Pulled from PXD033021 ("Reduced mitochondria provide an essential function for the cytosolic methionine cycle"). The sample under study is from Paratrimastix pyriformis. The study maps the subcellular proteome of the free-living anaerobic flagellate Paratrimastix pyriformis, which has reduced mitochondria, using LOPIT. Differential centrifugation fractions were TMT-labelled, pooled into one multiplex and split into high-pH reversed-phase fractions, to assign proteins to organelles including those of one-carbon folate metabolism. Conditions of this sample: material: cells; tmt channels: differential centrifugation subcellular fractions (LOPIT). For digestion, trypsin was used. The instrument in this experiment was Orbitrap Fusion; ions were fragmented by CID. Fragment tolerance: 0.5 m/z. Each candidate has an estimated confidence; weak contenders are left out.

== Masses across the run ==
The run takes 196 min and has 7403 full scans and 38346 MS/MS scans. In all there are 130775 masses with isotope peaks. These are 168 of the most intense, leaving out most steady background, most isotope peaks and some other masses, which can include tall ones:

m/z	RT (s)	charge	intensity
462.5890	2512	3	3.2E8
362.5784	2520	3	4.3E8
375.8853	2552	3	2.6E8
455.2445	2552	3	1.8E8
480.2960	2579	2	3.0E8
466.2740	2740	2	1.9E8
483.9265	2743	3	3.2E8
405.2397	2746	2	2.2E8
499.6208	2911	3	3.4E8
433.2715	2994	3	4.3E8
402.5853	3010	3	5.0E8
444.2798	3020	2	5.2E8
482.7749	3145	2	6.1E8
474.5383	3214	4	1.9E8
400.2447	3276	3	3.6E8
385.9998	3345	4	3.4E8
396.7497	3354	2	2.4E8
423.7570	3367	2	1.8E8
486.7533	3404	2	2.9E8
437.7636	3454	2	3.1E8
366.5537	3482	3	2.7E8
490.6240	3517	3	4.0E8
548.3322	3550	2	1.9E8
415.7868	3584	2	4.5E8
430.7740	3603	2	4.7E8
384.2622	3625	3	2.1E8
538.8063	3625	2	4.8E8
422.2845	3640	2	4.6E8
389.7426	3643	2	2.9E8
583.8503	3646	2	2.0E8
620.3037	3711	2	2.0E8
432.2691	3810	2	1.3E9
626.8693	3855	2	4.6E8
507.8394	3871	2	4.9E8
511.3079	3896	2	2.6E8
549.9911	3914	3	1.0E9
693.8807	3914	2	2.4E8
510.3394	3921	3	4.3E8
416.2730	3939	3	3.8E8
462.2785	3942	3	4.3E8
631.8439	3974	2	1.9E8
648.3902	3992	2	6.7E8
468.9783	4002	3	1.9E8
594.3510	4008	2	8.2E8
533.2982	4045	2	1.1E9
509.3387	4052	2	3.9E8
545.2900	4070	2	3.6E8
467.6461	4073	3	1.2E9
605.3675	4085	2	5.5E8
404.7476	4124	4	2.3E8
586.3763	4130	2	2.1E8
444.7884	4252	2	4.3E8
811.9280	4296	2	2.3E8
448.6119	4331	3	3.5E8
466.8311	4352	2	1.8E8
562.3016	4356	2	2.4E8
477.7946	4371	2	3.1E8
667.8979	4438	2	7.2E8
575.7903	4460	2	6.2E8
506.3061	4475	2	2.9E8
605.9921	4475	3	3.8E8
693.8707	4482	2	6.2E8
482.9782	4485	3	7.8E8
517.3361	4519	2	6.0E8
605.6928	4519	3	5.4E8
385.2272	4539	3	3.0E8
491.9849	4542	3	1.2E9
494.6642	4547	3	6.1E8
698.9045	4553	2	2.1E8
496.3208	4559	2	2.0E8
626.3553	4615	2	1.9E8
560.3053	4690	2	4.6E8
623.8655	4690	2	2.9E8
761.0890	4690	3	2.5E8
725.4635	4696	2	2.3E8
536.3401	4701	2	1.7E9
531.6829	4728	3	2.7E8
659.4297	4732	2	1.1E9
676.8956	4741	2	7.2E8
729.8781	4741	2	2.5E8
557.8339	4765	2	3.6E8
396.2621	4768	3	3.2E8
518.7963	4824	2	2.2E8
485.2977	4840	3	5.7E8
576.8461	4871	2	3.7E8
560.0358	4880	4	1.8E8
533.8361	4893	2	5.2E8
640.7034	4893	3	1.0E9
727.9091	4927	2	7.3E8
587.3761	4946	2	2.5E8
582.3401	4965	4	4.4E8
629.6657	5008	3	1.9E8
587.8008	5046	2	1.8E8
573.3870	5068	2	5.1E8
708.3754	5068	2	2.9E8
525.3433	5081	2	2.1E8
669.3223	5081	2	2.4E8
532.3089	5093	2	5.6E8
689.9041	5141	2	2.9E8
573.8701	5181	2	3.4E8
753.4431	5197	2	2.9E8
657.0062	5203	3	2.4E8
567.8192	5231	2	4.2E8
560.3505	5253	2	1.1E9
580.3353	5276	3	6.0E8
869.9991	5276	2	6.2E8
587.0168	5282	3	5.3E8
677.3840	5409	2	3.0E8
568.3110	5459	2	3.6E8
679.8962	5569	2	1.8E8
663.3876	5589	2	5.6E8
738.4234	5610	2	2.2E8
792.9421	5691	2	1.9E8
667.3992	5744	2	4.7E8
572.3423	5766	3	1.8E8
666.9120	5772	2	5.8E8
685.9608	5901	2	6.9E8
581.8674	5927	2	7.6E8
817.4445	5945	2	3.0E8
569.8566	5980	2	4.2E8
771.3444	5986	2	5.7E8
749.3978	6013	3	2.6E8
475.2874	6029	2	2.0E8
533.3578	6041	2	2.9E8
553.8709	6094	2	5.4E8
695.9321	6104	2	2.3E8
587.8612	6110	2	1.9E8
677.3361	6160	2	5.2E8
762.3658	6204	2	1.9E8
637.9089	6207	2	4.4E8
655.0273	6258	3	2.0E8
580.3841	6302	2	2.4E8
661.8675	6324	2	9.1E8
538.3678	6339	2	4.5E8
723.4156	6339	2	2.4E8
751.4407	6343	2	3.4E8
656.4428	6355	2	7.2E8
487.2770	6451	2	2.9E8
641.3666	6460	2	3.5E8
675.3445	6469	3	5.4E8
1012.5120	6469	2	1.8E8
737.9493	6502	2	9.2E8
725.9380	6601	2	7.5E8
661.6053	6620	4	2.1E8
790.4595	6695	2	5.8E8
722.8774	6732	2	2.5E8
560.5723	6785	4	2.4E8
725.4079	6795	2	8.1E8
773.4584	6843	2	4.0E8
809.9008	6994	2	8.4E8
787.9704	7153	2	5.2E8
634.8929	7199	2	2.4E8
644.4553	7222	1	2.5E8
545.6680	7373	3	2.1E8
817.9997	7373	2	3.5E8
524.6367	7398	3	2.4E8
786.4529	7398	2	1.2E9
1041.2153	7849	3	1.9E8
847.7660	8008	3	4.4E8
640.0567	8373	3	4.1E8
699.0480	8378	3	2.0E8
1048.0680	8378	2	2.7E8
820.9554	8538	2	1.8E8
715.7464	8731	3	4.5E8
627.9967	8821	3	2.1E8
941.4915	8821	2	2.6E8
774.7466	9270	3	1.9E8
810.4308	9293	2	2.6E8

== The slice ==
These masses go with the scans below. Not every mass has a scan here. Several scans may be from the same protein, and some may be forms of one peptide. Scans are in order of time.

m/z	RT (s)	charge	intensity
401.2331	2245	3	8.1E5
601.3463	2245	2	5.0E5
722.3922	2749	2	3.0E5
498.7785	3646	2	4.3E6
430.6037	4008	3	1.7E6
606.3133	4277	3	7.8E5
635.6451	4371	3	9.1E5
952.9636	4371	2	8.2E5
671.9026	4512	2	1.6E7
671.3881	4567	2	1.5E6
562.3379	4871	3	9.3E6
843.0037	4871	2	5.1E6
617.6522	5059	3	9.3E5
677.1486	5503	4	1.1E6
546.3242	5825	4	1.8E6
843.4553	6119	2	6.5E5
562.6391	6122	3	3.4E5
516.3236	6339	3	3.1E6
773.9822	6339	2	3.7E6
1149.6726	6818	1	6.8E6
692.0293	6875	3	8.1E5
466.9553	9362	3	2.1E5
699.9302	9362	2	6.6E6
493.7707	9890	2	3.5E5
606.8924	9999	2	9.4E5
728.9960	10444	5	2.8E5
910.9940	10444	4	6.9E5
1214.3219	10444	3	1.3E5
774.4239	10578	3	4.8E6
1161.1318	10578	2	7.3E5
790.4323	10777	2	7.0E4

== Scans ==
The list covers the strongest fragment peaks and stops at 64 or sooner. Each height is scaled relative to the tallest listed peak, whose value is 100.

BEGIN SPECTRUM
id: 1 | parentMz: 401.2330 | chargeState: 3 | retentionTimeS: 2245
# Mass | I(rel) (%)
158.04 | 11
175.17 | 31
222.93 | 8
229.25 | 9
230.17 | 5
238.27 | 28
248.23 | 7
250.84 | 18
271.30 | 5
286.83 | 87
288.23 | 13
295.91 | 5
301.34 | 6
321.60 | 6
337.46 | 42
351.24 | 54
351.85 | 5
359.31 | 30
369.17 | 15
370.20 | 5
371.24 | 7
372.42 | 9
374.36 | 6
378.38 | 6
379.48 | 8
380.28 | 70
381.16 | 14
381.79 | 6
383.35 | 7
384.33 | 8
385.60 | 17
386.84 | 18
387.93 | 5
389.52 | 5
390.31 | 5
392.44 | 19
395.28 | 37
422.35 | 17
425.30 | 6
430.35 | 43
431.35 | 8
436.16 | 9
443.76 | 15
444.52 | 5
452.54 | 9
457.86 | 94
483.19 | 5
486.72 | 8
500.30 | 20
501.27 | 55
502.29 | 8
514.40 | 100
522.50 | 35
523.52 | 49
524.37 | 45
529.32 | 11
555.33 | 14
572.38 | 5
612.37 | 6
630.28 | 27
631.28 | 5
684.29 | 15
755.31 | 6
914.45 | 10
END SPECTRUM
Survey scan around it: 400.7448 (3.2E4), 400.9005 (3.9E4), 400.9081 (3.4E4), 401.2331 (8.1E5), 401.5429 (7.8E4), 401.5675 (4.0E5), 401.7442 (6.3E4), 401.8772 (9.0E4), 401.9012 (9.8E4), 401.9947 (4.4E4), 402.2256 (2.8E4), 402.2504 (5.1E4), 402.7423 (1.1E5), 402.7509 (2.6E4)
Top hit: [+229.1629]-ARDEAAALR
Assignment confidence: 0.99
From: DNA polymerase phi (PAPYR_5822, A0ABQ8UJM9)
Fragment annotation: y1-NH3+ 158.04, y1+ 175.17, b2++ 229.25, y2-NH3+ 271.30, b3++ 286.83, y2+ 288.23, b1+ 301.34, b4++ 351.24, y3+ 359.31, b5++ 386.84, precursor-H2O+++ 395.28, b6++ 422.35, y4+ 430.35, y4+ iso1 431.35, b7++ 457.86, y5+ 501.27, y5+ iso1 502.29, b8++ 514.40, b3-NH3+ 555.33, b3+ 572.38, y6-H2O+ 612.37, y6+ 630.28, y6+ iso1 631.28, b7+ 914.45

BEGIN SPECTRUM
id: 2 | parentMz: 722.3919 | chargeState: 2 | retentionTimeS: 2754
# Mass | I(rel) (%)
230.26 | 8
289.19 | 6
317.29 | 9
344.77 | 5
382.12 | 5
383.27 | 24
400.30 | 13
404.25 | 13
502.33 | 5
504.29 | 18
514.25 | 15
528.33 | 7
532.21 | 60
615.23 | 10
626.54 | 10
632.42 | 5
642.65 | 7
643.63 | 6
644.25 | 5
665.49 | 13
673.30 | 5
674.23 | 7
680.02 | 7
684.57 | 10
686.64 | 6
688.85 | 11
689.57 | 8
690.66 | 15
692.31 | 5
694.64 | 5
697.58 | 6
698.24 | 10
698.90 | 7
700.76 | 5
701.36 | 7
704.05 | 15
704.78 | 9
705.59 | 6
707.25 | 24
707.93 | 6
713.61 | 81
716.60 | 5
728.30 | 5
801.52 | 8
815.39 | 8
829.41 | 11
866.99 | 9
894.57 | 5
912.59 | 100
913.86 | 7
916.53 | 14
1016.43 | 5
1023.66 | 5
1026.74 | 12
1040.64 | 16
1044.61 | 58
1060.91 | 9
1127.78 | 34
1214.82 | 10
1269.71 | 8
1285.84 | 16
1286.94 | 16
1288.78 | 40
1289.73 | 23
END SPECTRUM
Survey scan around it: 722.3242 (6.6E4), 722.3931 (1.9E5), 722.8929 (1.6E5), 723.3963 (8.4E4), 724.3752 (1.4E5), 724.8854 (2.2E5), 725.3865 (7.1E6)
Top hit: [+229.1629]-SSQPSLSQPQR
Assignment confidence: 0.99
From: Chromatin-remodeling complex ATPase chain isw-1 (PAPYR_1889, A0ABQ8UTA1)
Fragment annotation: a1+ 289.19, b1+ 317.29, y3-H2O+ 382.12, y3-NH3+ 383.27, y3+ 400.30, b2+ 404.25, a3+ 504.29, b3-H2O+ 514.25, y4+ 528.33, b3+ 532.21, y5+ 615.23, precursor-H2O++ 713.61, b5+ 716.60, y6+ 728.30, a6+ 801.52, y7+ 815.39, b6+ 829.41, y8-H2O+ 894.57, y8+ 912.59, b7+ 916.53, y9-NH3+ 1023.66, y9+ 1040.64, b8+ 1044.61, y10+ 1127.78, b10+ 1269.71

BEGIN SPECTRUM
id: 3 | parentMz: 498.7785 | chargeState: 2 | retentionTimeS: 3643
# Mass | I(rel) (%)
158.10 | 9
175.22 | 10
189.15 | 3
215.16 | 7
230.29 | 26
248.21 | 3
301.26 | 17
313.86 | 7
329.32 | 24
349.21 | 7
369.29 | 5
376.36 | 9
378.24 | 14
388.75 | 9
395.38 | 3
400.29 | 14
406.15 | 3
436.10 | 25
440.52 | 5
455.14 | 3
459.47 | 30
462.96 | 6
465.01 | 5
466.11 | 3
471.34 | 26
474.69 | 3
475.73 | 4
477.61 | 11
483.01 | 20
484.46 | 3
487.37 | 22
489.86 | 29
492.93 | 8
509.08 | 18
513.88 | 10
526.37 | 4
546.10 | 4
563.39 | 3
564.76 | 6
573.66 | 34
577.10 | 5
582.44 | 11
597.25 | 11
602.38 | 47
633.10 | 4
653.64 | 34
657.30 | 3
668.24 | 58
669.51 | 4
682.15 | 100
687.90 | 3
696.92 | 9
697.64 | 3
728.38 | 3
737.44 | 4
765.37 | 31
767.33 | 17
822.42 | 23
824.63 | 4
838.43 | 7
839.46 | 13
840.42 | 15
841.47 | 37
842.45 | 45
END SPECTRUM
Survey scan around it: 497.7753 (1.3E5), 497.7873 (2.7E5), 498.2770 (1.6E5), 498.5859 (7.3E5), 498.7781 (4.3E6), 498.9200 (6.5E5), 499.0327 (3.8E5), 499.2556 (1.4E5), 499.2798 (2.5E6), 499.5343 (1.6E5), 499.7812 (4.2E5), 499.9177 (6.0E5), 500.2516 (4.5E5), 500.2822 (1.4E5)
Top hit: [+229.1629]-VAAMYGR
Assignment confidence: 0.99
From: DNA polymerase phi (PAPYR_5822, A0ABQ8UJM9)
Fragment annotation: y1-NH3+ 158.10, y1+ 175.22, y2-NH3+ 215.16, a1+ 301.26, b1+ 329.32, y3-NH3+ 378.24, b2+ 400.29, b3+ 471.34, precursor-H2O++ 489.86, y4+ 526.37, y5+ 597.25, b4+ 602.38, y6+ 668.24, a5+ 737.44, b5+ 765.37, b6+ 822.42

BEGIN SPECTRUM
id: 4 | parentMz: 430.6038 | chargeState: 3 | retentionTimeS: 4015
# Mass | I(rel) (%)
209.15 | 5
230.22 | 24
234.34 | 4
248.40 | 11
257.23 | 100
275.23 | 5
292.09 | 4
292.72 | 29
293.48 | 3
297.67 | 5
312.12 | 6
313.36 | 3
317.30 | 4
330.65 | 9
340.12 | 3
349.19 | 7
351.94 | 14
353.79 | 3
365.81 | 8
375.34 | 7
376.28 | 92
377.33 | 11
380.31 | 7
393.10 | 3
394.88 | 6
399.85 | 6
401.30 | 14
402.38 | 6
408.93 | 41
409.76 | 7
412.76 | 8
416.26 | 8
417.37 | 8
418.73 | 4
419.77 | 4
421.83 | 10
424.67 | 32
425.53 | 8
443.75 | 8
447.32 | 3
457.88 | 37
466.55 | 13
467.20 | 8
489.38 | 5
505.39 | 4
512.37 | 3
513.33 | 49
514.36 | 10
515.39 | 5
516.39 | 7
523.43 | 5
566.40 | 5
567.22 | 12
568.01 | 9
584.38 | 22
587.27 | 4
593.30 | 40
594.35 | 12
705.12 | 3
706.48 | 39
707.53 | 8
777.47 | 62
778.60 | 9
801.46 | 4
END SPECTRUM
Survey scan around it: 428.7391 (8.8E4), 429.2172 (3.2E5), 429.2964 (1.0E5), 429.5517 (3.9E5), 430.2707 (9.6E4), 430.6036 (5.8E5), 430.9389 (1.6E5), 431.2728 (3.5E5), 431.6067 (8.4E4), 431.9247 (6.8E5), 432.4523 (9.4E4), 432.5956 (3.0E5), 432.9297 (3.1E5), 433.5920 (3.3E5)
Top hit: [+229.1629]-SLYLAHK[+229.1629]
Assignment confidence: 0.80
From: Amidohydrolase family protein (PAPYR_5732, A0ABQ8UP84), if the peptide is right
Fragment annotation: y2++ 257.23, y3++ 292.72, b1+ 317.30, y4++ 349.19, y1+ 376.28, y1+ iso1 377.33, precursor-H2O+++ 424.67, b6++ 457.88, y2+ 513.33, y2+ iso1 514.36, y3-H2O+ 566.40, y3+ 584.38, b3+ 593.30, b3+ iso1 594.35, b4+ 706.48, b4+ iso1 707.53, b5+ 777.47, b5+ iso1 778.60

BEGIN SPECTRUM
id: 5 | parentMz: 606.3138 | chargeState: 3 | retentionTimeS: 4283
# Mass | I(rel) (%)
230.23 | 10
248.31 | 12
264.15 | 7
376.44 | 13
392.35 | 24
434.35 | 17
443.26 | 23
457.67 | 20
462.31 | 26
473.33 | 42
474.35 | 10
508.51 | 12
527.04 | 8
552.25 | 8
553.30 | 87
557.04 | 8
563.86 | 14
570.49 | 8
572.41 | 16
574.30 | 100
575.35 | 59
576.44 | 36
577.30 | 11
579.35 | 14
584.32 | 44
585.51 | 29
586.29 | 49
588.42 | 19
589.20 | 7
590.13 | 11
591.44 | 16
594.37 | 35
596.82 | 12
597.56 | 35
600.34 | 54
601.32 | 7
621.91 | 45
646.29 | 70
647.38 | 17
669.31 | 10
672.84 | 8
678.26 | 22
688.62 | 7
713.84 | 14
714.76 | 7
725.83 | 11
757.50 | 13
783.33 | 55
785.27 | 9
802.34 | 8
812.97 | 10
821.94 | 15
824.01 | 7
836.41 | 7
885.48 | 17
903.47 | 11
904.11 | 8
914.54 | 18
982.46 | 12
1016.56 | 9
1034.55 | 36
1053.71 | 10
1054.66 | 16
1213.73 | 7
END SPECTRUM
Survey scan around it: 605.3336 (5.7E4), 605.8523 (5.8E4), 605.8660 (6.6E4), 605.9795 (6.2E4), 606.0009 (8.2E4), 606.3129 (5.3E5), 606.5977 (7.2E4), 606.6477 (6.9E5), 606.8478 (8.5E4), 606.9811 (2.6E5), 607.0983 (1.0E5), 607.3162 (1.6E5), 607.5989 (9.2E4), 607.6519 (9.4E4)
Top hit: [+229.1629]-ATAMPTTMHAIASER
Assignment confidence: 0.99
From: DNA polymerase phi (PAPYR_5822, A0ABQ8UJM9)
Fragment annotation: y7++ 392.35, y8++ 457.67, y4+ 462.31, b3+ 473.33, b3+ iso1 474.35, y9++ 508.51, y5+ 575.35, b9++ 586.29, precursor-H2O+++ 600.34, b10++ 621.91, y6+ 646.29, y6+ iso1 647.38, y12++ 672.84, b11++ 678.26, b12++ 713.84, b13++ 757.50, y7+ 783.33, b6+ 802.34, b14-H2O++ 812.97, b14++ 821.94, b7-H2O+ 885.48, b7+ 903.47, y8+ 914.54, b8-H2O+ 1016.56, b8+ 1034.55, y11+ 1213.73

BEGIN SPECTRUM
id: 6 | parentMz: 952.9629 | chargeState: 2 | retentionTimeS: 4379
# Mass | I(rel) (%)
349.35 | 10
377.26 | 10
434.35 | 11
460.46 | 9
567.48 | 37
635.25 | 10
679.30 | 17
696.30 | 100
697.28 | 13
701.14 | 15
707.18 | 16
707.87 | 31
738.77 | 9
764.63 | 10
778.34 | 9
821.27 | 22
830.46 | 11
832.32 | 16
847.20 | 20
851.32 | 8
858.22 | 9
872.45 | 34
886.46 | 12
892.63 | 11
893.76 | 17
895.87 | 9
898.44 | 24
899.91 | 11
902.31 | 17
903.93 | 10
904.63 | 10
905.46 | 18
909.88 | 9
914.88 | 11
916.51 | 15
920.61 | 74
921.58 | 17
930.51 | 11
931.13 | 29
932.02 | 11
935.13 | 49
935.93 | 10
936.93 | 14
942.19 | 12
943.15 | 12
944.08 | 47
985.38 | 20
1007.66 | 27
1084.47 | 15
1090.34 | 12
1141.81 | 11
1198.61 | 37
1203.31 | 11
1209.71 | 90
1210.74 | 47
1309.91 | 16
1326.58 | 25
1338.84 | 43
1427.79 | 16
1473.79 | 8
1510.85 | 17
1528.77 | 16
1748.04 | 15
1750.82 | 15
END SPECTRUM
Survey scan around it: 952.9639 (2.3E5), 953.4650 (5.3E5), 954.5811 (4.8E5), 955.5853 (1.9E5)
Top hit: [+229.1629]-FTTQGGVSSDEYQTR
Assignment confidence: 0.99
From: Exo-beta-D-glucosaminidase (PAPYR_3238, A0ABQ8UQ41)
Fragment annotation: a1+ 349.35, b1+ 377.26, b2-H2O+ 460.46, y4+ 567.48, y5-NH3+ or a4+ 679.30, y5+ 696.30, y5+ iso1 697.28, b5+ 764.63, b6+ 821.27, a7+ 892.63, y7+ 898.44, b7+ 920.61, b7+ iso1 921.58, precursor-H2O++ 944.08, y8+ 985.38, b8+ 1007.66, y9+ 1084.47, y10+ 1141.81, y11+ 1198.61, b10+ 1209.71, b10+ iso1 1210.74, y12+ 1326.58, b11+ 1338.84, y13+ 1427.79, y14-H2O+ 1510.85, y14+ 1528.77

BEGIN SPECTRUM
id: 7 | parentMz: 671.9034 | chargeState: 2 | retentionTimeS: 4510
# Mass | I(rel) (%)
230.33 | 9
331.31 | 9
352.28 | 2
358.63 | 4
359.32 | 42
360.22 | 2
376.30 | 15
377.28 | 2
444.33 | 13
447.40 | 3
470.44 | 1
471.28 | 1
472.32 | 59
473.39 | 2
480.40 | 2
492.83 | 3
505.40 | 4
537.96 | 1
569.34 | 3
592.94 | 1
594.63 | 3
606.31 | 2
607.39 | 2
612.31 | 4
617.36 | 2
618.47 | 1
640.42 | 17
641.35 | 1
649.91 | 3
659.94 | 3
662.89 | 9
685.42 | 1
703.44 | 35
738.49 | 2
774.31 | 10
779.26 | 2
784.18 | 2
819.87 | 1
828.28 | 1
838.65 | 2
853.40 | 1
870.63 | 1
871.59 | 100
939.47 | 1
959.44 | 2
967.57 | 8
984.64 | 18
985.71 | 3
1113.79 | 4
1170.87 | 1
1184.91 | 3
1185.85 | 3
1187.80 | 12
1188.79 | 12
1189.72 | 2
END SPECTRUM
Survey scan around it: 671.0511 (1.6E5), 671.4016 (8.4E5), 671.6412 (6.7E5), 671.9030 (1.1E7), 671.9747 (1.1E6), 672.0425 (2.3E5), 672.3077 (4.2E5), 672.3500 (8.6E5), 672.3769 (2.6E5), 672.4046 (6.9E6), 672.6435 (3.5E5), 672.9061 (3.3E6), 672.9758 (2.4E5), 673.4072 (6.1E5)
Top hit: [+229.1629]-ELPAPTEK[+229.1629]
Assignment confidence: 0.99
From: DNA polymerase phi (PAPYR_5822, A0ABQ8UJM9)
Fragment annotation: a1+ 331.31, y4++ 352.28, b1+ 359.32, b1+ iso1 360.22, y1+ 376.30, y1+ iso1 377.28, a2+ 444.33, b2+ 472.32, b2+ iso1 473.39, y7++ 492.83, y2+ 505.40, b3+ 569.34, y3+ 606.31, b4+ 640.42, b4+ iso1 641.35, precursor-H2O++ 662.89, y4+ 703.44, y5+ 774.31, y6+ 871.59, b7+ 967.57, y7+ 984.64, y7+ iso1 985.71

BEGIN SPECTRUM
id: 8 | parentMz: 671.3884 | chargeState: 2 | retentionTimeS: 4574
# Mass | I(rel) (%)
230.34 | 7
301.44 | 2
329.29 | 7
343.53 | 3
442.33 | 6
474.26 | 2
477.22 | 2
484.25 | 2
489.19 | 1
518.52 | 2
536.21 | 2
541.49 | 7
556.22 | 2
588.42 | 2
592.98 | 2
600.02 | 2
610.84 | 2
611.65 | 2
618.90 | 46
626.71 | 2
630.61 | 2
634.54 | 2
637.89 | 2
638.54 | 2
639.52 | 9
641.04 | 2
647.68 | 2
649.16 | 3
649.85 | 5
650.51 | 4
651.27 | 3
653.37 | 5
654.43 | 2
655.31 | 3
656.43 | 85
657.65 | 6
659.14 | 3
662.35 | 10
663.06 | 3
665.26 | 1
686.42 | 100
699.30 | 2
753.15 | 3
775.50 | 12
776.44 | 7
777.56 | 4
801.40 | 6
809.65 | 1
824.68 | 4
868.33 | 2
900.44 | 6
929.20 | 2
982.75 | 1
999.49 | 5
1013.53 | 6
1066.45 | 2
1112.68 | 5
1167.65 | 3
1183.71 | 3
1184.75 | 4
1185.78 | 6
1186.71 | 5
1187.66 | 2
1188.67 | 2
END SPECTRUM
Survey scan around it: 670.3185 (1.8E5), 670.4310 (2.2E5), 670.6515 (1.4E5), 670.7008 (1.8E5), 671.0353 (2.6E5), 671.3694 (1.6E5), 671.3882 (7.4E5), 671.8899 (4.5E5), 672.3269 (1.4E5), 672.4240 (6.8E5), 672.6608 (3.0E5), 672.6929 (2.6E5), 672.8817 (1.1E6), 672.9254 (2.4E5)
Top hit: [+229.1629]-VLVDPATGQGR
Assignment confidence: 0.99
From: RRM domain-containing protein (PAPYR_2046, A0ABQ8UQN3)
Fragment annotation: b1+ 329.29, b2+ 442.33, b3+ 541.49, b4-NH3+ 639.52, b4+ 656.43, precursor-H2O++ 662.35, y7+ 686.42, y8+ 801.40, y9+ 900.44, y10+ 1013.53, b10+ 1167.65

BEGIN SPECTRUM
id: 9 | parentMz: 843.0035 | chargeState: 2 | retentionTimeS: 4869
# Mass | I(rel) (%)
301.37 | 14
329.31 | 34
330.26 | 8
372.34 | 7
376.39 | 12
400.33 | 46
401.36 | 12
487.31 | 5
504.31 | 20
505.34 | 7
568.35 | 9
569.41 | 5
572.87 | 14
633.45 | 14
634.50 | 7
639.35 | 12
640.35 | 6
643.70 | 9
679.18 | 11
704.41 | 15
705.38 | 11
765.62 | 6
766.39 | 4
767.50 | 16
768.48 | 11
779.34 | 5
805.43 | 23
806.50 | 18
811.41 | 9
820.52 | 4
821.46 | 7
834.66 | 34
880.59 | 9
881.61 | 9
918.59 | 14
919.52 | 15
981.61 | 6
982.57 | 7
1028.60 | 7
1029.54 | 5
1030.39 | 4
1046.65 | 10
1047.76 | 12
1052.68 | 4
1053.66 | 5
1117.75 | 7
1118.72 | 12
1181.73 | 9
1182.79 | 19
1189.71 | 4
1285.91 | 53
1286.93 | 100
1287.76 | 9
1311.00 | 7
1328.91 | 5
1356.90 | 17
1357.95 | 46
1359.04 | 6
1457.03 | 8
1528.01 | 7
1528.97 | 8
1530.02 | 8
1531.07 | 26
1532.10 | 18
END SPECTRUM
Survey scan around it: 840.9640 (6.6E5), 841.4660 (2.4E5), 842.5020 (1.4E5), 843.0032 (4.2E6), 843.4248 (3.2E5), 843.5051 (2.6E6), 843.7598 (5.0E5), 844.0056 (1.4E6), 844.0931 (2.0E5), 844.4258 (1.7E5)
Top hit: [+229.1629]-VAPAAQLTAEQK[+229.1629]
Assignment confidence: 0.99
From: DNA polymerase phi (PAPYR_5822, A0ABQ8UJM9)
Fragment annotation: a1+ 301.37, b1+ 329.31, a2+ 372.34, y1+ 376.39, b2+ 400.33, b2+ iso1 401.36, y2-NH3+ 487.31, y2+ 504.31, y2+ iso1 505.34, b4+ 568.35, y3+ 633.45, y3+ iso1 634.50, b5+ 639.35, b5+ iso1 640.35, y10++ 643.70, y11++ 679.18, y4+ 704.41, b6+ 767.50, y5+ 805.43, b7+ 880.59, y6+ 918.59, b8+ 981.61, y7-H2O+ 1028.60, y7+ 1046.65, b9+ 1052.68, y8+ 1117.75, b10+ 1181.73, y10+ 1285.91, y11+ 1356.90

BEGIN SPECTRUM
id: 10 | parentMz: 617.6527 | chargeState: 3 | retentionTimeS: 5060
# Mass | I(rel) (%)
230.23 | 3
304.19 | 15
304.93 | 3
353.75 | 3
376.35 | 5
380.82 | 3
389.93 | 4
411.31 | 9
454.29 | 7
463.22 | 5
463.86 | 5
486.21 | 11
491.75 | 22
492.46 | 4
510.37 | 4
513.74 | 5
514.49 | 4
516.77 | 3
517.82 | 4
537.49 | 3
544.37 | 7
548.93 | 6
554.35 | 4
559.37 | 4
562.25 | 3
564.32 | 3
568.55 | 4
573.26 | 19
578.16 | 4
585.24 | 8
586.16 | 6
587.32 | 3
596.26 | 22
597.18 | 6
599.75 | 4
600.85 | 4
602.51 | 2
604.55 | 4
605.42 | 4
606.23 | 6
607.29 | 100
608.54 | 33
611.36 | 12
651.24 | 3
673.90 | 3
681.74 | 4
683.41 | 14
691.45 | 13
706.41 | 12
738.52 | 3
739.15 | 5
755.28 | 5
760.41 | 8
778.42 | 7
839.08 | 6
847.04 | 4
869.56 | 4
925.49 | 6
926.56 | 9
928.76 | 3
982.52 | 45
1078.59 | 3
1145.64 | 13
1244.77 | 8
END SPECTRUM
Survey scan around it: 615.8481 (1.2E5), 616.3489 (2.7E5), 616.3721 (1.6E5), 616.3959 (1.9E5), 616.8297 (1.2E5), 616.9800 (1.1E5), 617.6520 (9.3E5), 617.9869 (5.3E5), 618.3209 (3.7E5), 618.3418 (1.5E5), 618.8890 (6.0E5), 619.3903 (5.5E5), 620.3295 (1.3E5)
Top hit: [+229.1629]-C[+57.0215]TAESFGYVPVVHR
Assignment confidence: 0.99
From: Exo-beta-D-glucosaminidase (PAPYR_3238, A0ABQ8UQ41)
Fragment annotation: y5++ or y8-NH3+++ 304.19, y3+ 411.31, y8++ 463.86, b7++ 491.75, y4+ 510.37, y9++ 537.49, b3-H2O+ 544.37, b3+ 562.25, b8++ 573.26, y5+ 607.29, b4+ 691.45, y6+ 706.41, b5-H2O+ 760.41, b5+ 778.42, b13++ 839.08, y7+ 869.56, b6+ 925.49, y8+ 926.56, b7+ 982.52, b8+ 1145.64, b9+ 1244.77

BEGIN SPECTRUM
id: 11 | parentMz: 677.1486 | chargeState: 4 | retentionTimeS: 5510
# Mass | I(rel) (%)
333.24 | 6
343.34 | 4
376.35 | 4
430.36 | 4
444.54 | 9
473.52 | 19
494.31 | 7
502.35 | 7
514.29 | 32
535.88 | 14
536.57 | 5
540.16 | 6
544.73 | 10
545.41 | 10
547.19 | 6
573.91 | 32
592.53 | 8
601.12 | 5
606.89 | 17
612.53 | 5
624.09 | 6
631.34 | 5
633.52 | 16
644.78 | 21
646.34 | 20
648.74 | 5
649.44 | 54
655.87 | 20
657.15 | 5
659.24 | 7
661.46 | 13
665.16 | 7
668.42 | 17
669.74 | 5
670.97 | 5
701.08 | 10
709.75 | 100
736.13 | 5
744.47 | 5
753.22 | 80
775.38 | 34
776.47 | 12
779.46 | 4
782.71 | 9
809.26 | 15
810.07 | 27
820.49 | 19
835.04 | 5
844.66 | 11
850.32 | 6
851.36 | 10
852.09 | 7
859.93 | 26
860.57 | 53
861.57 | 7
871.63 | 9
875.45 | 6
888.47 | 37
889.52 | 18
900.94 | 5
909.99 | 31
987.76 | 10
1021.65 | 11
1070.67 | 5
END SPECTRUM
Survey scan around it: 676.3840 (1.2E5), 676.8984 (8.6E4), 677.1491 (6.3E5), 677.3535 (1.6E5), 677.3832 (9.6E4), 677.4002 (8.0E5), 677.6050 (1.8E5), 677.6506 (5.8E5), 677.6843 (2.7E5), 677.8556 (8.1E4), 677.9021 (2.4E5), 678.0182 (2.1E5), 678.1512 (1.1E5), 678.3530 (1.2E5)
Top hit: [+229.1629]-TVTDELVTLSPAGPK[+229.1629]PNRPVR
Assignment confidence: 0.98
From: Exo-beta-D-glucosaminidase (PAPYR_3238, A0ABQ8UQ41)
Fragment annotation: b2+ 430.36, y11+++ 473.52, y14+++ 573.91, y15+++ 606.89, b10++ or y16+++ 644.78, b4+ 646.34, y11++ 709.75, y12++ 753.22, b5+ 775.38, b5+ iso1 776.47, b20+++ 844.66, y14++ 859.93, b6+ 888.47, b6+ iso1 889.52, y15++ 909.99, y17-H2O++ 1021.65, b8-H2O+ 1070.67

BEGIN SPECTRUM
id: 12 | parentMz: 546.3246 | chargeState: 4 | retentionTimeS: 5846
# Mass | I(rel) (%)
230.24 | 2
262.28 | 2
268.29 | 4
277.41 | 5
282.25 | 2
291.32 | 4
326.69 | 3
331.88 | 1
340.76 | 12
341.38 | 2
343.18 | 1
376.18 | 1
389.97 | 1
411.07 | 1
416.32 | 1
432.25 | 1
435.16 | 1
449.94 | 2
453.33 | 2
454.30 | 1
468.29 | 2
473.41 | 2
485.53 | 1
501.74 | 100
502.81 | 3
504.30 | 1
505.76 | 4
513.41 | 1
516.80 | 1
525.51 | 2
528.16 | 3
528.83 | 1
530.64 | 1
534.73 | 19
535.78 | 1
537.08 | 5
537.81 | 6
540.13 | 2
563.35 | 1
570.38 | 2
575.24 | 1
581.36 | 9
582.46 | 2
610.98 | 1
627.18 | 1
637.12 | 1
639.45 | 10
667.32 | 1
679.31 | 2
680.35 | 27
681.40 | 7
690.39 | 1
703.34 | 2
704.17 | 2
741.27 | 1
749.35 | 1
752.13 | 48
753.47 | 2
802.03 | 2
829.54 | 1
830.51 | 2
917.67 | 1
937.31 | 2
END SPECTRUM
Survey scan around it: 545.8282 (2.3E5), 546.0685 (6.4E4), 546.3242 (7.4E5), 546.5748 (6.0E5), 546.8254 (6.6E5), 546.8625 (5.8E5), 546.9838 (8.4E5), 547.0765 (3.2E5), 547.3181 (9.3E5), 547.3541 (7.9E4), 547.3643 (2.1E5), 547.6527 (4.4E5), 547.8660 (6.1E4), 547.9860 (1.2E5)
Top hit: [+229.1629]-HTIVPQGALEEVFK[+229.1629]R
Assignment confidence: 0.99
From: DNA polymerase phi (PAPYR_5822, A0ABQ8UJM9)
Fragment annotation: b3++ 291.32, b4++ 340.76, b6++ 453.33, b2+ 468.29, y11+++ 501.74, y12+++ 534.73, b3+ 581.36, b3+ iso1 582.46, y9++ 639.45, b4+ 680.35, b4+ iso1 681.40, y11++ 752.13

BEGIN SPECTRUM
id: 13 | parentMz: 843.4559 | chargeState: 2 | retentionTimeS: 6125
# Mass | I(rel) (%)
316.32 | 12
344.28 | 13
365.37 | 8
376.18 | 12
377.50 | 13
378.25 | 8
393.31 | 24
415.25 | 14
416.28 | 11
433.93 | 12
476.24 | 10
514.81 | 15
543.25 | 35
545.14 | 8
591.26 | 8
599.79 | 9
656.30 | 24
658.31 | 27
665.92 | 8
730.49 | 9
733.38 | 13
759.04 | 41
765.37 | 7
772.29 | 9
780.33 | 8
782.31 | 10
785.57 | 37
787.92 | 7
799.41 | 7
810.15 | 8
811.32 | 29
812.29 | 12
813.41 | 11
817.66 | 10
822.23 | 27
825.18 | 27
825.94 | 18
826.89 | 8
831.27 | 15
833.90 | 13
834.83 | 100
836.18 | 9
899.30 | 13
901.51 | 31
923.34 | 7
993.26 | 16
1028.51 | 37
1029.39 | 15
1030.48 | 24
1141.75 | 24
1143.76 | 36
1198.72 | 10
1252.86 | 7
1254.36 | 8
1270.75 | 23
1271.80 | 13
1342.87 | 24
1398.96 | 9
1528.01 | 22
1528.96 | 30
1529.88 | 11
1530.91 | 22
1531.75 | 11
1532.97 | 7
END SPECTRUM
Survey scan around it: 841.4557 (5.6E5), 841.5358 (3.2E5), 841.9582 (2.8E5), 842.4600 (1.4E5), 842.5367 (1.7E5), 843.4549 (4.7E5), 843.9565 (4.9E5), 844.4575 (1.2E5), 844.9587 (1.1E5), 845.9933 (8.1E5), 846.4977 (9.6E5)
Top hit: [+229.1629]-NAQLENELEQLR
Assignment confidence: 0.99
From: Kinesin heavy chain (PAPYR_5953, A0ABQ8UG90)
Fragment annotation: a1+ 316.32, b1+ 344.28, b2+ 415.25, b3+ 543.25, y4+ 545.14, b4+ 656.30, y5+ 658.31, b5+ 785.57, precursor-H2O++ 834.83, y7+ 901.51, b7+ 1028.51, b7+ iso1 1029.39, y8+ 1030.48, b8+ 1141.75, y9+ 1143.76, b9-H2O+ 1252.86, b9+ 1270.75, y11+ 1342.87

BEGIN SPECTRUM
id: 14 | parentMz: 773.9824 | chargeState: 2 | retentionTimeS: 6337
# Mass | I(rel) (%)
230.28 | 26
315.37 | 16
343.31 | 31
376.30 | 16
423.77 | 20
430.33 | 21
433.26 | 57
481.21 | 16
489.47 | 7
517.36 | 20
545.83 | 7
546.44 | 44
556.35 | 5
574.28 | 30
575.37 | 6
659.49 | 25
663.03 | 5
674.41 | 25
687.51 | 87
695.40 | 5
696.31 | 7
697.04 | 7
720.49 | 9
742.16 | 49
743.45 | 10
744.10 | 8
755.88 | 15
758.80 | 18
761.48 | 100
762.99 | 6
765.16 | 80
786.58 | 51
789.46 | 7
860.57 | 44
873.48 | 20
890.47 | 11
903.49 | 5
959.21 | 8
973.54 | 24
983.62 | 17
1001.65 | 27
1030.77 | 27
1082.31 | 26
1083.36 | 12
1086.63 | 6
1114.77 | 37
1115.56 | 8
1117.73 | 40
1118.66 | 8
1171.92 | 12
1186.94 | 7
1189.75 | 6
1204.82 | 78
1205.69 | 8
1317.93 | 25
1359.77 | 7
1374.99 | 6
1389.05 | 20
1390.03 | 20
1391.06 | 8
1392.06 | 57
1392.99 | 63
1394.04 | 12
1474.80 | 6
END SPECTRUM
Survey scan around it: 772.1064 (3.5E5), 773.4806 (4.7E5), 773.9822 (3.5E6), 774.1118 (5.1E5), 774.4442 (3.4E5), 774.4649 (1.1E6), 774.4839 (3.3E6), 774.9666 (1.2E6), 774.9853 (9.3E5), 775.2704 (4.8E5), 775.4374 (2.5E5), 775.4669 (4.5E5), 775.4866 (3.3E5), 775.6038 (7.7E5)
Top hit: [+229.1629]-LSSGLVSQLGK[+229.1629]
Assignment confidence: 0.99
From: DNA polymerase phi (PAPYR_5822, A0ABQ8UJM9)
Fragment annotation: a1+ 315.37, b1+ 343.31, y1+ 376.30, b2+ 430.33, y2+ 433.26, a3+ 489.47, b3+ 517.36, y3+ 546.44, b4-H2O+ 556.35, b4+ 574.28, b4+ iso1 575.37, a5+ 659.49, y4+ 674.41, b5+ 687.51, y5-H2O+ 743.45, y5+ 761.48, precursor-H2O++ 765.16, b6+ 786.58, y6+ 860.57, b7+ 873.48, y7+ or a8+ 973.54, b8-H2O+ 983.62, b8+ 1001.65, y8+ 1030.77, a9+ 1086.63, b9+ 1114.77, y9+ 1117.73, y9+ iso1 1118.66, y10+ 1204.82, y10+ iso1 1205.69

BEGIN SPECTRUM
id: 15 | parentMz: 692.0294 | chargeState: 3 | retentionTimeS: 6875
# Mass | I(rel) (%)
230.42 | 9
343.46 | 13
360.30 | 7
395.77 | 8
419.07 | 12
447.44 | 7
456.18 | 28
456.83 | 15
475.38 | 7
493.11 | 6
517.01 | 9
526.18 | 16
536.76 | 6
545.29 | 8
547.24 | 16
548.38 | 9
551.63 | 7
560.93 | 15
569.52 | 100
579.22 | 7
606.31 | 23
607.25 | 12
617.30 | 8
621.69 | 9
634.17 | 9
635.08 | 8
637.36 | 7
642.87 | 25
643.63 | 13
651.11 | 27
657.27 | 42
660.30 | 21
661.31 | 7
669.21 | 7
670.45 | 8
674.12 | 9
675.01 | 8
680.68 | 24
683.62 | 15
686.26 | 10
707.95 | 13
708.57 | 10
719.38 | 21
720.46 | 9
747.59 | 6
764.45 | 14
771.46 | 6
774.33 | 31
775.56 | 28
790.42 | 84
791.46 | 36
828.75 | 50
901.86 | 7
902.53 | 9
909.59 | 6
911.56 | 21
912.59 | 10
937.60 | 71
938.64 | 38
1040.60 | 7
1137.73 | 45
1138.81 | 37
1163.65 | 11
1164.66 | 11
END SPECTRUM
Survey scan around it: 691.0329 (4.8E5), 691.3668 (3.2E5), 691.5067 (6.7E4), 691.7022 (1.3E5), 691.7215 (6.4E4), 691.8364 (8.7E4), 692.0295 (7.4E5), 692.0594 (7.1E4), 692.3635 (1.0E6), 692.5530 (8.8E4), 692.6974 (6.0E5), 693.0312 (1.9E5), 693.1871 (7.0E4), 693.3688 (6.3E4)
Top hit: [+229.1629]-DNFIAFPEHNIQFPR
Assignment confidence: 0.99
From: Exo-beta-D-glucosaminidase (PAPYR_3238, A0ABQ8UQ41)
Fragment annotation: b4++ 360.30, y3+ 419.07, y7++ 456.18, y4+ 547.24, y9++ 569.52, b3+ 606.31, b3+ iso1 607.25, y10++ 642.87, b9++ 651.11, y5+ 660.30, y5+ iso1 661.31, precursor-H2O+++ 686.26, b10++ 707.95, b4+ 719.38, b4+ iso1 720.46, b11++ 764.45, y6+ 774.33, b5+ 790.42, b5+ iso1 791.46, b12++ 828.75, b13++ 901.86, y7+ 911.56, y7+ iso1 912.59, b6+ 937.60, b6+ iso1 938.64, y8+ 1040.60, y9+ 1137.73, y9+ iso1 1138.81, b8+ 1163.65

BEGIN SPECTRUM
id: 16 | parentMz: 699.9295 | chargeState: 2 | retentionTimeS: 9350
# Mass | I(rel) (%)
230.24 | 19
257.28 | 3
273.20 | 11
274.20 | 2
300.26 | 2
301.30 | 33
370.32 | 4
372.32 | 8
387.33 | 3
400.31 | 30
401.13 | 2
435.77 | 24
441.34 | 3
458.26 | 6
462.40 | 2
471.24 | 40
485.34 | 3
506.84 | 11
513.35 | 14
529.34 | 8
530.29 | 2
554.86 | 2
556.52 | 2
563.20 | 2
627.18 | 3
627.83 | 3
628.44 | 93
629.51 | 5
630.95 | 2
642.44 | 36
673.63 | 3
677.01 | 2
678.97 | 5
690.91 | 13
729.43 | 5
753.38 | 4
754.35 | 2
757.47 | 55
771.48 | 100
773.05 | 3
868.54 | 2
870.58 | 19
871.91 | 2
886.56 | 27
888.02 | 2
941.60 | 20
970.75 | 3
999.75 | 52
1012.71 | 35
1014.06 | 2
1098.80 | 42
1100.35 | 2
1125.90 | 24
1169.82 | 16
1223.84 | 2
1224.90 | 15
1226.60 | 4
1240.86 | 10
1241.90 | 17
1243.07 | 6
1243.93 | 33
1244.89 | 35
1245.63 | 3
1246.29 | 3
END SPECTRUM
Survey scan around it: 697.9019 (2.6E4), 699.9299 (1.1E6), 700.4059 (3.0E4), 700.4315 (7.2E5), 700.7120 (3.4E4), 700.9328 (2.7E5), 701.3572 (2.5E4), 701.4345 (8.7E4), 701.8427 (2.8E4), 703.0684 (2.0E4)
Top hit: [+229.1629]-AVLDEIAALVR
Assignment confidence: 0.99
From: DNA polymerase phi (PAPYR_5822, A0ABQ8UJM9)
Fragment annotation: y2-NH3+ 257.28, a1+ 273.20, y2+ 274.20, b1+ 301.30, y3-NH3+ 370.32, a2+ 372.32, y3+ 387.33, b2+ 400.31, b2+ iso1 401.13, y4-NH3+ 441.34, y4+ 458.26, a3+ 485.34, b3+ 513.35, y5+ 529.34, y5+ iso1 530.29, b4+ 628.44, b4+ iso1 629.51, y6+ 642.44, precursor-H2O++ 690.91, a5+ 729.43, b5+ 757.47, y7+ 771.48, y8-H2O+ 868.54, b6+ 870.58, y8+ 886.56, b7+ 941.60, y9+ 999.75, b8+ 1012.71, y10+ 1098.80, b9+ 1125.90, b10+ 1224.90

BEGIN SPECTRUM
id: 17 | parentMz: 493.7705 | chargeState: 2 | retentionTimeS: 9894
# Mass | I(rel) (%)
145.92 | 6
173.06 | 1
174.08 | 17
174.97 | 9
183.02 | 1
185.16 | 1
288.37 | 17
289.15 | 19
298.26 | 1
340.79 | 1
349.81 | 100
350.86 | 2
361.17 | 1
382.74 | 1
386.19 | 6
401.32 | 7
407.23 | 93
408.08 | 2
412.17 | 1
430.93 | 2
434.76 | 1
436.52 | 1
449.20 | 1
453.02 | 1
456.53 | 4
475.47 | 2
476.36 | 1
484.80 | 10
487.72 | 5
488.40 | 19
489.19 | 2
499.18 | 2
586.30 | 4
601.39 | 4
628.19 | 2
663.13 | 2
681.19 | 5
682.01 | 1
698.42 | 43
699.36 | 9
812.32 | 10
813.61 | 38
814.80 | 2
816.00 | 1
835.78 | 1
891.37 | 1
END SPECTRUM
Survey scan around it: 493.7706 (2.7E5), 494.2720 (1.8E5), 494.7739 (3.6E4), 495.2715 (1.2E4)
Top hit: [+42.0106]-MDPLSLLR
Assignment confidence: 0.99
From: Exo-beta-D-glucosaminidase (PAPYR_3238, A0ABQ8UQ41)
Fragment annotation: b1+ 174.08, y2+ 288.37, b2+ 289.15, y6++ 349.81, b3+ 386.19, y3+ 401.32, y7++ 407.23, precursor-H2O++ 484.80, y4+ 488.40, b5+ 586.30, y5+ 601.39, y6+ 698.42, b7+ 812.32, y7+ 813.61, y7+ iso1 814.80

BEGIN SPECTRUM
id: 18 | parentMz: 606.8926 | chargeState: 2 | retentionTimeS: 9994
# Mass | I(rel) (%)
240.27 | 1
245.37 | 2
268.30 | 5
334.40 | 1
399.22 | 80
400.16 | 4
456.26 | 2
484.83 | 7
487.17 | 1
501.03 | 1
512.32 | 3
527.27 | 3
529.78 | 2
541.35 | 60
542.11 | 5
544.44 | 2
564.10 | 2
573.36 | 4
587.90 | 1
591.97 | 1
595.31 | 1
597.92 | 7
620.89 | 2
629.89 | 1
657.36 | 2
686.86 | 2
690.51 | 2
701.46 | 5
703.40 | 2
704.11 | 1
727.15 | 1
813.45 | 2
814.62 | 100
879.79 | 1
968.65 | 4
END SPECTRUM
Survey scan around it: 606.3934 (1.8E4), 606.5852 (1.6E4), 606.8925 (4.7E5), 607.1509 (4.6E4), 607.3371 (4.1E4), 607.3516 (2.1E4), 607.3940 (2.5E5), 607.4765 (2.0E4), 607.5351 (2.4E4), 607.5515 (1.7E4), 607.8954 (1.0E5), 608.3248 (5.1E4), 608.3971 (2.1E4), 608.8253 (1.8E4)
Top hit: [+229.1629]-AVSTLLPGLL
Assignment confidence: 0.99
From: DNA polymerase phi (PAPYR_5822, A0ABQ8UJM9)
Fragment annotation: y4+ 399.22, y5+ 512.32, precursor-H2O++ 597.92, b5+ 701.46, y8+ 813.45, b6+ 814.62, b8+ 968.65

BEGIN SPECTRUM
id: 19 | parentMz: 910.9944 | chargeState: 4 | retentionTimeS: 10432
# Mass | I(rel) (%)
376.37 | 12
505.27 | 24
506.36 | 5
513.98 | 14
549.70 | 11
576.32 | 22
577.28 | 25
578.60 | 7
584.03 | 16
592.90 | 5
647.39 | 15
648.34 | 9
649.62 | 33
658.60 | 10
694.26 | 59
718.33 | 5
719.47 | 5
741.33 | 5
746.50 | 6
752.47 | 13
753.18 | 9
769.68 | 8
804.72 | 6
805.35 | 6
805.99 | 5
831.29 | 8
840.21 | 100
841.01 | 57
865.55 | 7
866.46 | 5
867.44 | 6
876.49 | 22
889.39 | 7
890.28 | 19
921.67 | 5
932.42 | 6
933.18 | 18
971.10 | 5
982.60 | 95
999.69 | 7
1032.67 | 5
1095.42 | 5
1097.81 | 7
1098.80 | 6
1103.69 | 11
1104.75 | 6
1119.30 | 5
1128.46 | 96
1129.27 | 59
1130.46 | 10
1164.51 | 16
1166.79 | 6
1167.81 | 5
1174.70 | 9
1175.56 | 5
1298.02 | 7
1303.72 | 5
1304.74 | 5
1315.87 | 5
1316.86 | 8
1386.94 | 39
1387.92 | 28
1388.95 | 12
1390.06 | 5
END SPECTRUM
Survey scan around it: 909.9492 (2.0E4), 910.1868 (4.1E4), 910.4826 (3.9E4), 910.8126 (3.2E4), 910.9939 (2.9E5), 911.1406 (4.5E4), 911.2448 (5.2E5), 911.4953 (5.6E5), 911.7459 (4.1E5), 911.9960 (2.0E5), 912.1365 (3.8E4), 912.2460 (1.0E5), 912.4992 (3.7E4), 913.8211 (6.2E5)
Top hit: [+229.1629]-LLTALDGLASMAPC[+57.0215]GYVPPAAPATAAAAAAAAEK[+229.1629]
Assignment confidence: 0.90
From: DNA polymerase phi (PAPYR_5822, A0ABQ8UJM9)
Fragment annotation: y1+ 376.37, y2+ 505.27, y2+ iso1 506.36, b8++ 513.98, y3+ 576.32, y4+ 647.39, b11++ 658.60, y5+ 718.33, y17++ 840.21, y19++ 971.10, y20++ 999.69, b9+ 1097.81, y22++ 1128.46, b10-H2O+ 1166.79, y11+ 1174.70, y11+ iso1 1175.56, b11+ 1315.87, b12+ 1386.94, b12+ iso1 1387.92

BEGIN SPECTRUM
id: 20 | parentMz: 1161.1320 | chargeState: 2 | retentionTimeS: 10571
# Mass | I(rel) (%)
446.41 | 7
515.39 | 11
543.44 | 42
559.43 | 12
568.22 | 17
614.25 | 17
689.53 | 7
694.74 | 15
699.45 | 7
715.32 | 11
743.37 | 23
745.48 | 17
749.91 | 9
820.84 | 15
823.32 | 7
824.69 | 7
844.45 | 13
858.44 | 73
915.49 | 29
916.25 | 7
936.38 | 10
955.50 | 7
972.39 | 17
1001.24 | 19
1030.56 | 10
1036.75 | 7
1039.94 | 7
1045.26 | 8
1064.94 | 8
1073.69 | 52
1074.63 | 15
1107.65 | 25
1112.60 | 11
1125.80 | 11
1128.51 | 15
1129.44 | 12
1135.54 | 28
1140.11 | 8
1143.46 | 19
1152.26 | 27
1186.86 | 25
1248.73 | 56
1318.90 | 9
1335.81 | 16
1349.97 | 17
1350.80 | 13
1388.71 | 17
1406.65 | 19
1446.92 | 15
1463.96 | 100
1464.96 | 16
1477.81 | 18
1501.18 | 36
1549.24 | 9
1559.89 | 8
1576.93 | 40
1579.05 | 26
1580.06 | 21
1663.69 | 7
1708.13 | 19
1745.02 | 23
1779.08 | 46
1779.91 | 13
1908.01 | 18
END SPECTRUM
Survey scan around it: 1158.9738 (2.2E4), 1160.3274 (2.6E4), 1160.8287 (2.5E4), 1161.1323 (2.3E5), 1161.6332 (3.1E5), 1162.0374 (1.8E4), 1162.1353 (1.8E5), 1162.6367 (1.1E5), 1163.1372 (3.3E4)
Top hit: [+229.1629]-ALEAEDNYLSAAVSVLSAIR
Assignment confidence: 0.99
From: Amidohydrolase family protein (PAPYR_5732, A0ABQ8UP84)
Fragment annotation: y4+ 446.41, a3+ 515.39, b3+ 543.44, y5+ 559.43, b4+ 614.25, b5+ 743.37, y7+ 745.48, y8+ 844.45, b6+ 858.44, y9+ 915.49, b7-NH3+ 955.50, b7+ 972.39, y11+ 1073.69, y11+ iso1 1074.63, a8+ 1107.65, b8+ 1135.54, precursor-H2O++ 1152.26, y12+ 1186.86, b9+ 1248.73, b10+ 1335.81, y13+ 1349.97, y13+ iso1 1350.80, b11-H2O+ 1388.71, b11+ 1406.65, y14-NH3+ 1446.92, y14+ 1463.96, y14+ iso1 1464.96, b12+ 1477.81, b13-NH3+ 1559.89, b13+ 1576.93, y15+ 1579.05, y15+ iso1 1580.06, b14+ 1663.69, y16+ 1708.13, b15-H2O+ 1745.02, y17+ 1779.08, y17+ iso1 1779.91, y18+ 1908.01

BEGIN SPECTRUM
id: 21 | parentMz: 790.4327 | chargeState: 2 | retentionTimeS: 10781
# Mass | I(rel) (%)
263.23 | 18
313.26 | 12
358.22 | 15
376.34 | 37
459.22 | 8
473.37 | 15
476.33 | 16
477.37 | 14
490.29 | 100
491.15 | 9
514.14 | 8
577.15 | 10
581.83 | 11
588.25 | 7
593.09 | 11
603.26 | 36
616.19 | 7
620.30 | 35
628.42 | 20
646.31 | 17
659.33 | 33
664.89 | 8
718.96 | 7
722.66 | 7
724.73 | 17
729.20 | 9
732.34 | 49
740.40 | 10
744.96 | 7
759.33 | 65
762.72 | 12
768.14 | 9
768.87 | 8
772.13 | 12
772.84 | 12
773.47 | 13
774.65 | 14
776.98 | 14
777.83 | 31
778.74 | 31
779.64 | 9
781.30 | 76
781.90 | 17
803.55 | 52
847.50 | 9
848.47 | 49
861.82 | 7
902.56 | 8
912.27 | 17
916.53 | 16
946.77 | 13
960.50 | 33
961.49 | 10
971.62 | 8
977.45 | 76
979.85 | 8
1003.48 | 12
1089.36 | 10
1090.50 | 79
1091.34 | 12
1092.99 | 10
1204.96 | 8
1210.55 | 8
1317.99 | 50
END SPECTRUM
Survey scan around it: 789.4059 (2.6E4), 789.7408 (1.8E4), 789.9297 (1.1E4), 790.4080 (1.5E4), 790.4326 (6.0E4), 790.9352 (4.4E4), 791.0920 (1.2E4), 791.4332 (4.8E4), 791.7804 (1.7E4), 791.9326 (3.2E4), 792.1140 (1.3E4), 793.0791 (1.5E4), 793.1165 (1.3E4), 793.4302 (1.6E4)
Top hit: [+229.1629]-EEDVTMRNK[+229.1629]
Assignment confidence: 0.50
From: DNA polymerase phi (PAPYR_5822, A0ABQ8UJM9), if the peptide is right
Fragment annotation: y1-H2O+ 358.22, y1+ 376.34, y2+ 490.29, y2+ iso1 491.15, b3+ 603.26, y3-H2O+ 628.42, y3+ 646.31, precursor-H2O++ 781.30, b5+ 803.55, b6-H2O+ 916.53, y6+ 977.45, b7+ 1090.50, b7+ iso1 1091.34

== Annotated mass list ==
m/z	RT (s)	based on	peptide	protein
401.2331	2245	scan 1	[+229.1629]-ARDEAAALR	DNA polymerase phi (A0ABQ8UJM9)
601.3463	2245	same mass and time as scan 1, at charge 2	[+229.1629]-ARDEAAALR	DNA polymerase phi (A0ABQ8UJM9)
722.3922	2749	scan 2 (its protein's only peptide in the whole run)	[+229.1629]-SSQPSLSQPQR	Chromatin-remodeling complex ATPase chain isw-1 (A0ABQ8UTA1) (rests on one peptide)
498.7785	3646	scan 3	[+229.1629]-VAAMYGR	DNA polymerase phi (A0ABQ8UJM9)
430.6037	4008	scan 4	[+229.1629]-SLYLAHK[+229.1629] (uncertain)	Amidohydrolase family protein (A0ABQ8UP84), if the peptide is right
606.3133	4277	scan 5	[+229.1629]-ATAMPTTMHAIASER	DNA polymerase phi (A0ABQ8UJM9)
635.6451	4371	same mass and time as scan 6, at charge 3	[+229.1629]-FTTQGGVSSDEYQTR	Exo-beta-D-glucosaminidase (A0ABQ8UQ41)
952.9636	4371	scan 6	[+229.1629]-FTTQGGVSSDEYQTR	Exo-beta-D-glucosaminidase (A0ABQ8UQ41)
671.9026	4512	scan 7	[+229.1629]-ELPAPTEK[+229.1629]	DNA polymerase phi (A0ABQ8UJM9)
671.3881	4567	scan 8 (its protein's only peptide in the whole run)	[+229.1629]-VLVDPATGQGR	RRM domain-containing protein (A0ABQ8UQN3) (rests on one peptide)
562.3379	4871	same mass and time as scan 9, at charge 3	[+229.1629]-VAPAAQLTAEQK[+229.1629]	DNA polymerase phi (A0ABQ8UJM9)
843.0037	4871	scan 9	[+229.1629]-VAPAAQLTAEQK[+229.1629]	DNA polymerase phi (A0ABQ8UJM9)
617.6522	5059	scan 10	[+229.1629]-C[+57.0215]TAESFGYVPVVHR	Exo-beta-D-glucosaminidase (A0ABQ8UQ41)
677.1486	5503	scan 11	[+229.1629]-TVTDELVTLSPAGPK[+229.1629]PNRPVR	Exo-beta-D-glucosaminidase (A0ABQ8UQ41)
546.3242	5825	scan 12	[+229.1629]-HTIVPQGALEEVFK[+229.1629]R	DNA polymerase phi (A0ABQ8UJM9)
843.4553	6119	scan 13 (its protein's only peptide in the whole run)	[+229.1629]-NAQLENELEQLR	Kinesin heavy chain (A0ABQ8UG90) (rests on one peptide)
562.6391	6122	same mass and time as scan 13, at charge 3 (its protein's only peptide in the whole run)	[+229.1629]-NAQLENELEQLR	Kinesin heavy chain (A0ABQ8UG90) (rests on one peptide)
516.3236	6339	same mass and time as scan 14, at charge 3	[+229.1629]-LSSGLVSQLGK[+229.1629]	DNA polymerase phi (A0ABQ8UJM9)
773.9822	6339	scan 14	[+229.1629]-LSSGLVSQLGK[+229.1629]	DNA polymerase phi (A0ABQ8UJM9)
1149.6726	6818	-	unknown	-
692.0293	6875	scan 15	[+229.1629]-DNFIAFPEHNIQFPR	Exo-beta-D-glucosaminidase (A0ABQ8UQ41)
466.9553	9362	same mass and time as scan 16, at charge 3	[+229.1629]-AVLDEIAALVR	DNA polymerase phi (A0ABQ8UJM9)
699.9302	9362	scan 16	[+229.1629]-AVLDEIAALVR	DNA polymerase phi (A0ABQ8UJM9)
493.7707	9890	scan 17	[+42.0106]-MDPLSLLR	Exo-beta-D-glucosaminidase (A0ABQ8UQ41)
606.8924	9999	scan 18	[+229.1629]-AVSTLLPGLL	DNA polymerase phi (A0ABQ8UJM9)
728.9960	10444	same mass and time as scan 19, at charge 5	[+229.1629]-LLTALDGLASMAPC[+57.0215]GYVPPAAPATAAAAAAAAEK[+229.1629]	DNA polymerase phi (A0ABQ8UJM9)
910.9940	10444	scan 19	[+229.1629]-LLTALDGLASMAPC[+57.0215]GYVPPAAPATAAAAAAAAEK[+229.1629]	DNA polymerase phi (A0ABQ8UJM9)
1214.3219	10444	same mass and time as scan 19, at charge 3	[+229.1629]-LLTALDGLASMAPC[+57.0215]GYVPPAAPATAAAAAAAAEK[+229.1629]	DNA polymerase phi (A0ABQ8UJM9)
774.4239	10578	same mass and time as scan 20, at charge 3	[+229.1629]-ALEAEDNYLSAAVSVLSAIR	Amidohydrolase family protein (A0ABQ8UP84)
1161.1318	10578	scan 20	[+229.1629]-ALEAEDNYLSAAVSVLSAIR	Amidohydrolase family protein (A0ABQ8UP84)
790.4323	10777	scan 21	[+229.1629]-EEDVTMRNK[+229.1629] (only a guess)	DNA polymerase phi (A0ABQ8UJM9), if the peptide is right

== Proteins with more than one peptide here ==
- Scans 1, 3, 5, 7, 9, 12, 14, 16, 18 and 19: 10 peptides of DNA polymerase phi (PAPYR_5822, A0ABQ8UJM9). These scans cover residues 137-145, 221-231, 286-334, 401-411, 793-799, 805-812, 843-852, 954-968 and 1179-1190 of its 1411 residues. Scan 21 may belong here too.
- Scans 6, 10, 11, 15 and 17: 5 peptides of Exo-beta-D-glucosaminidase (PAPYR_3238, A0ABQ8UQ41). These scans cover residues 1-8, 22-36, 73-86, 716-730 and 735-755 of its 1293 residues.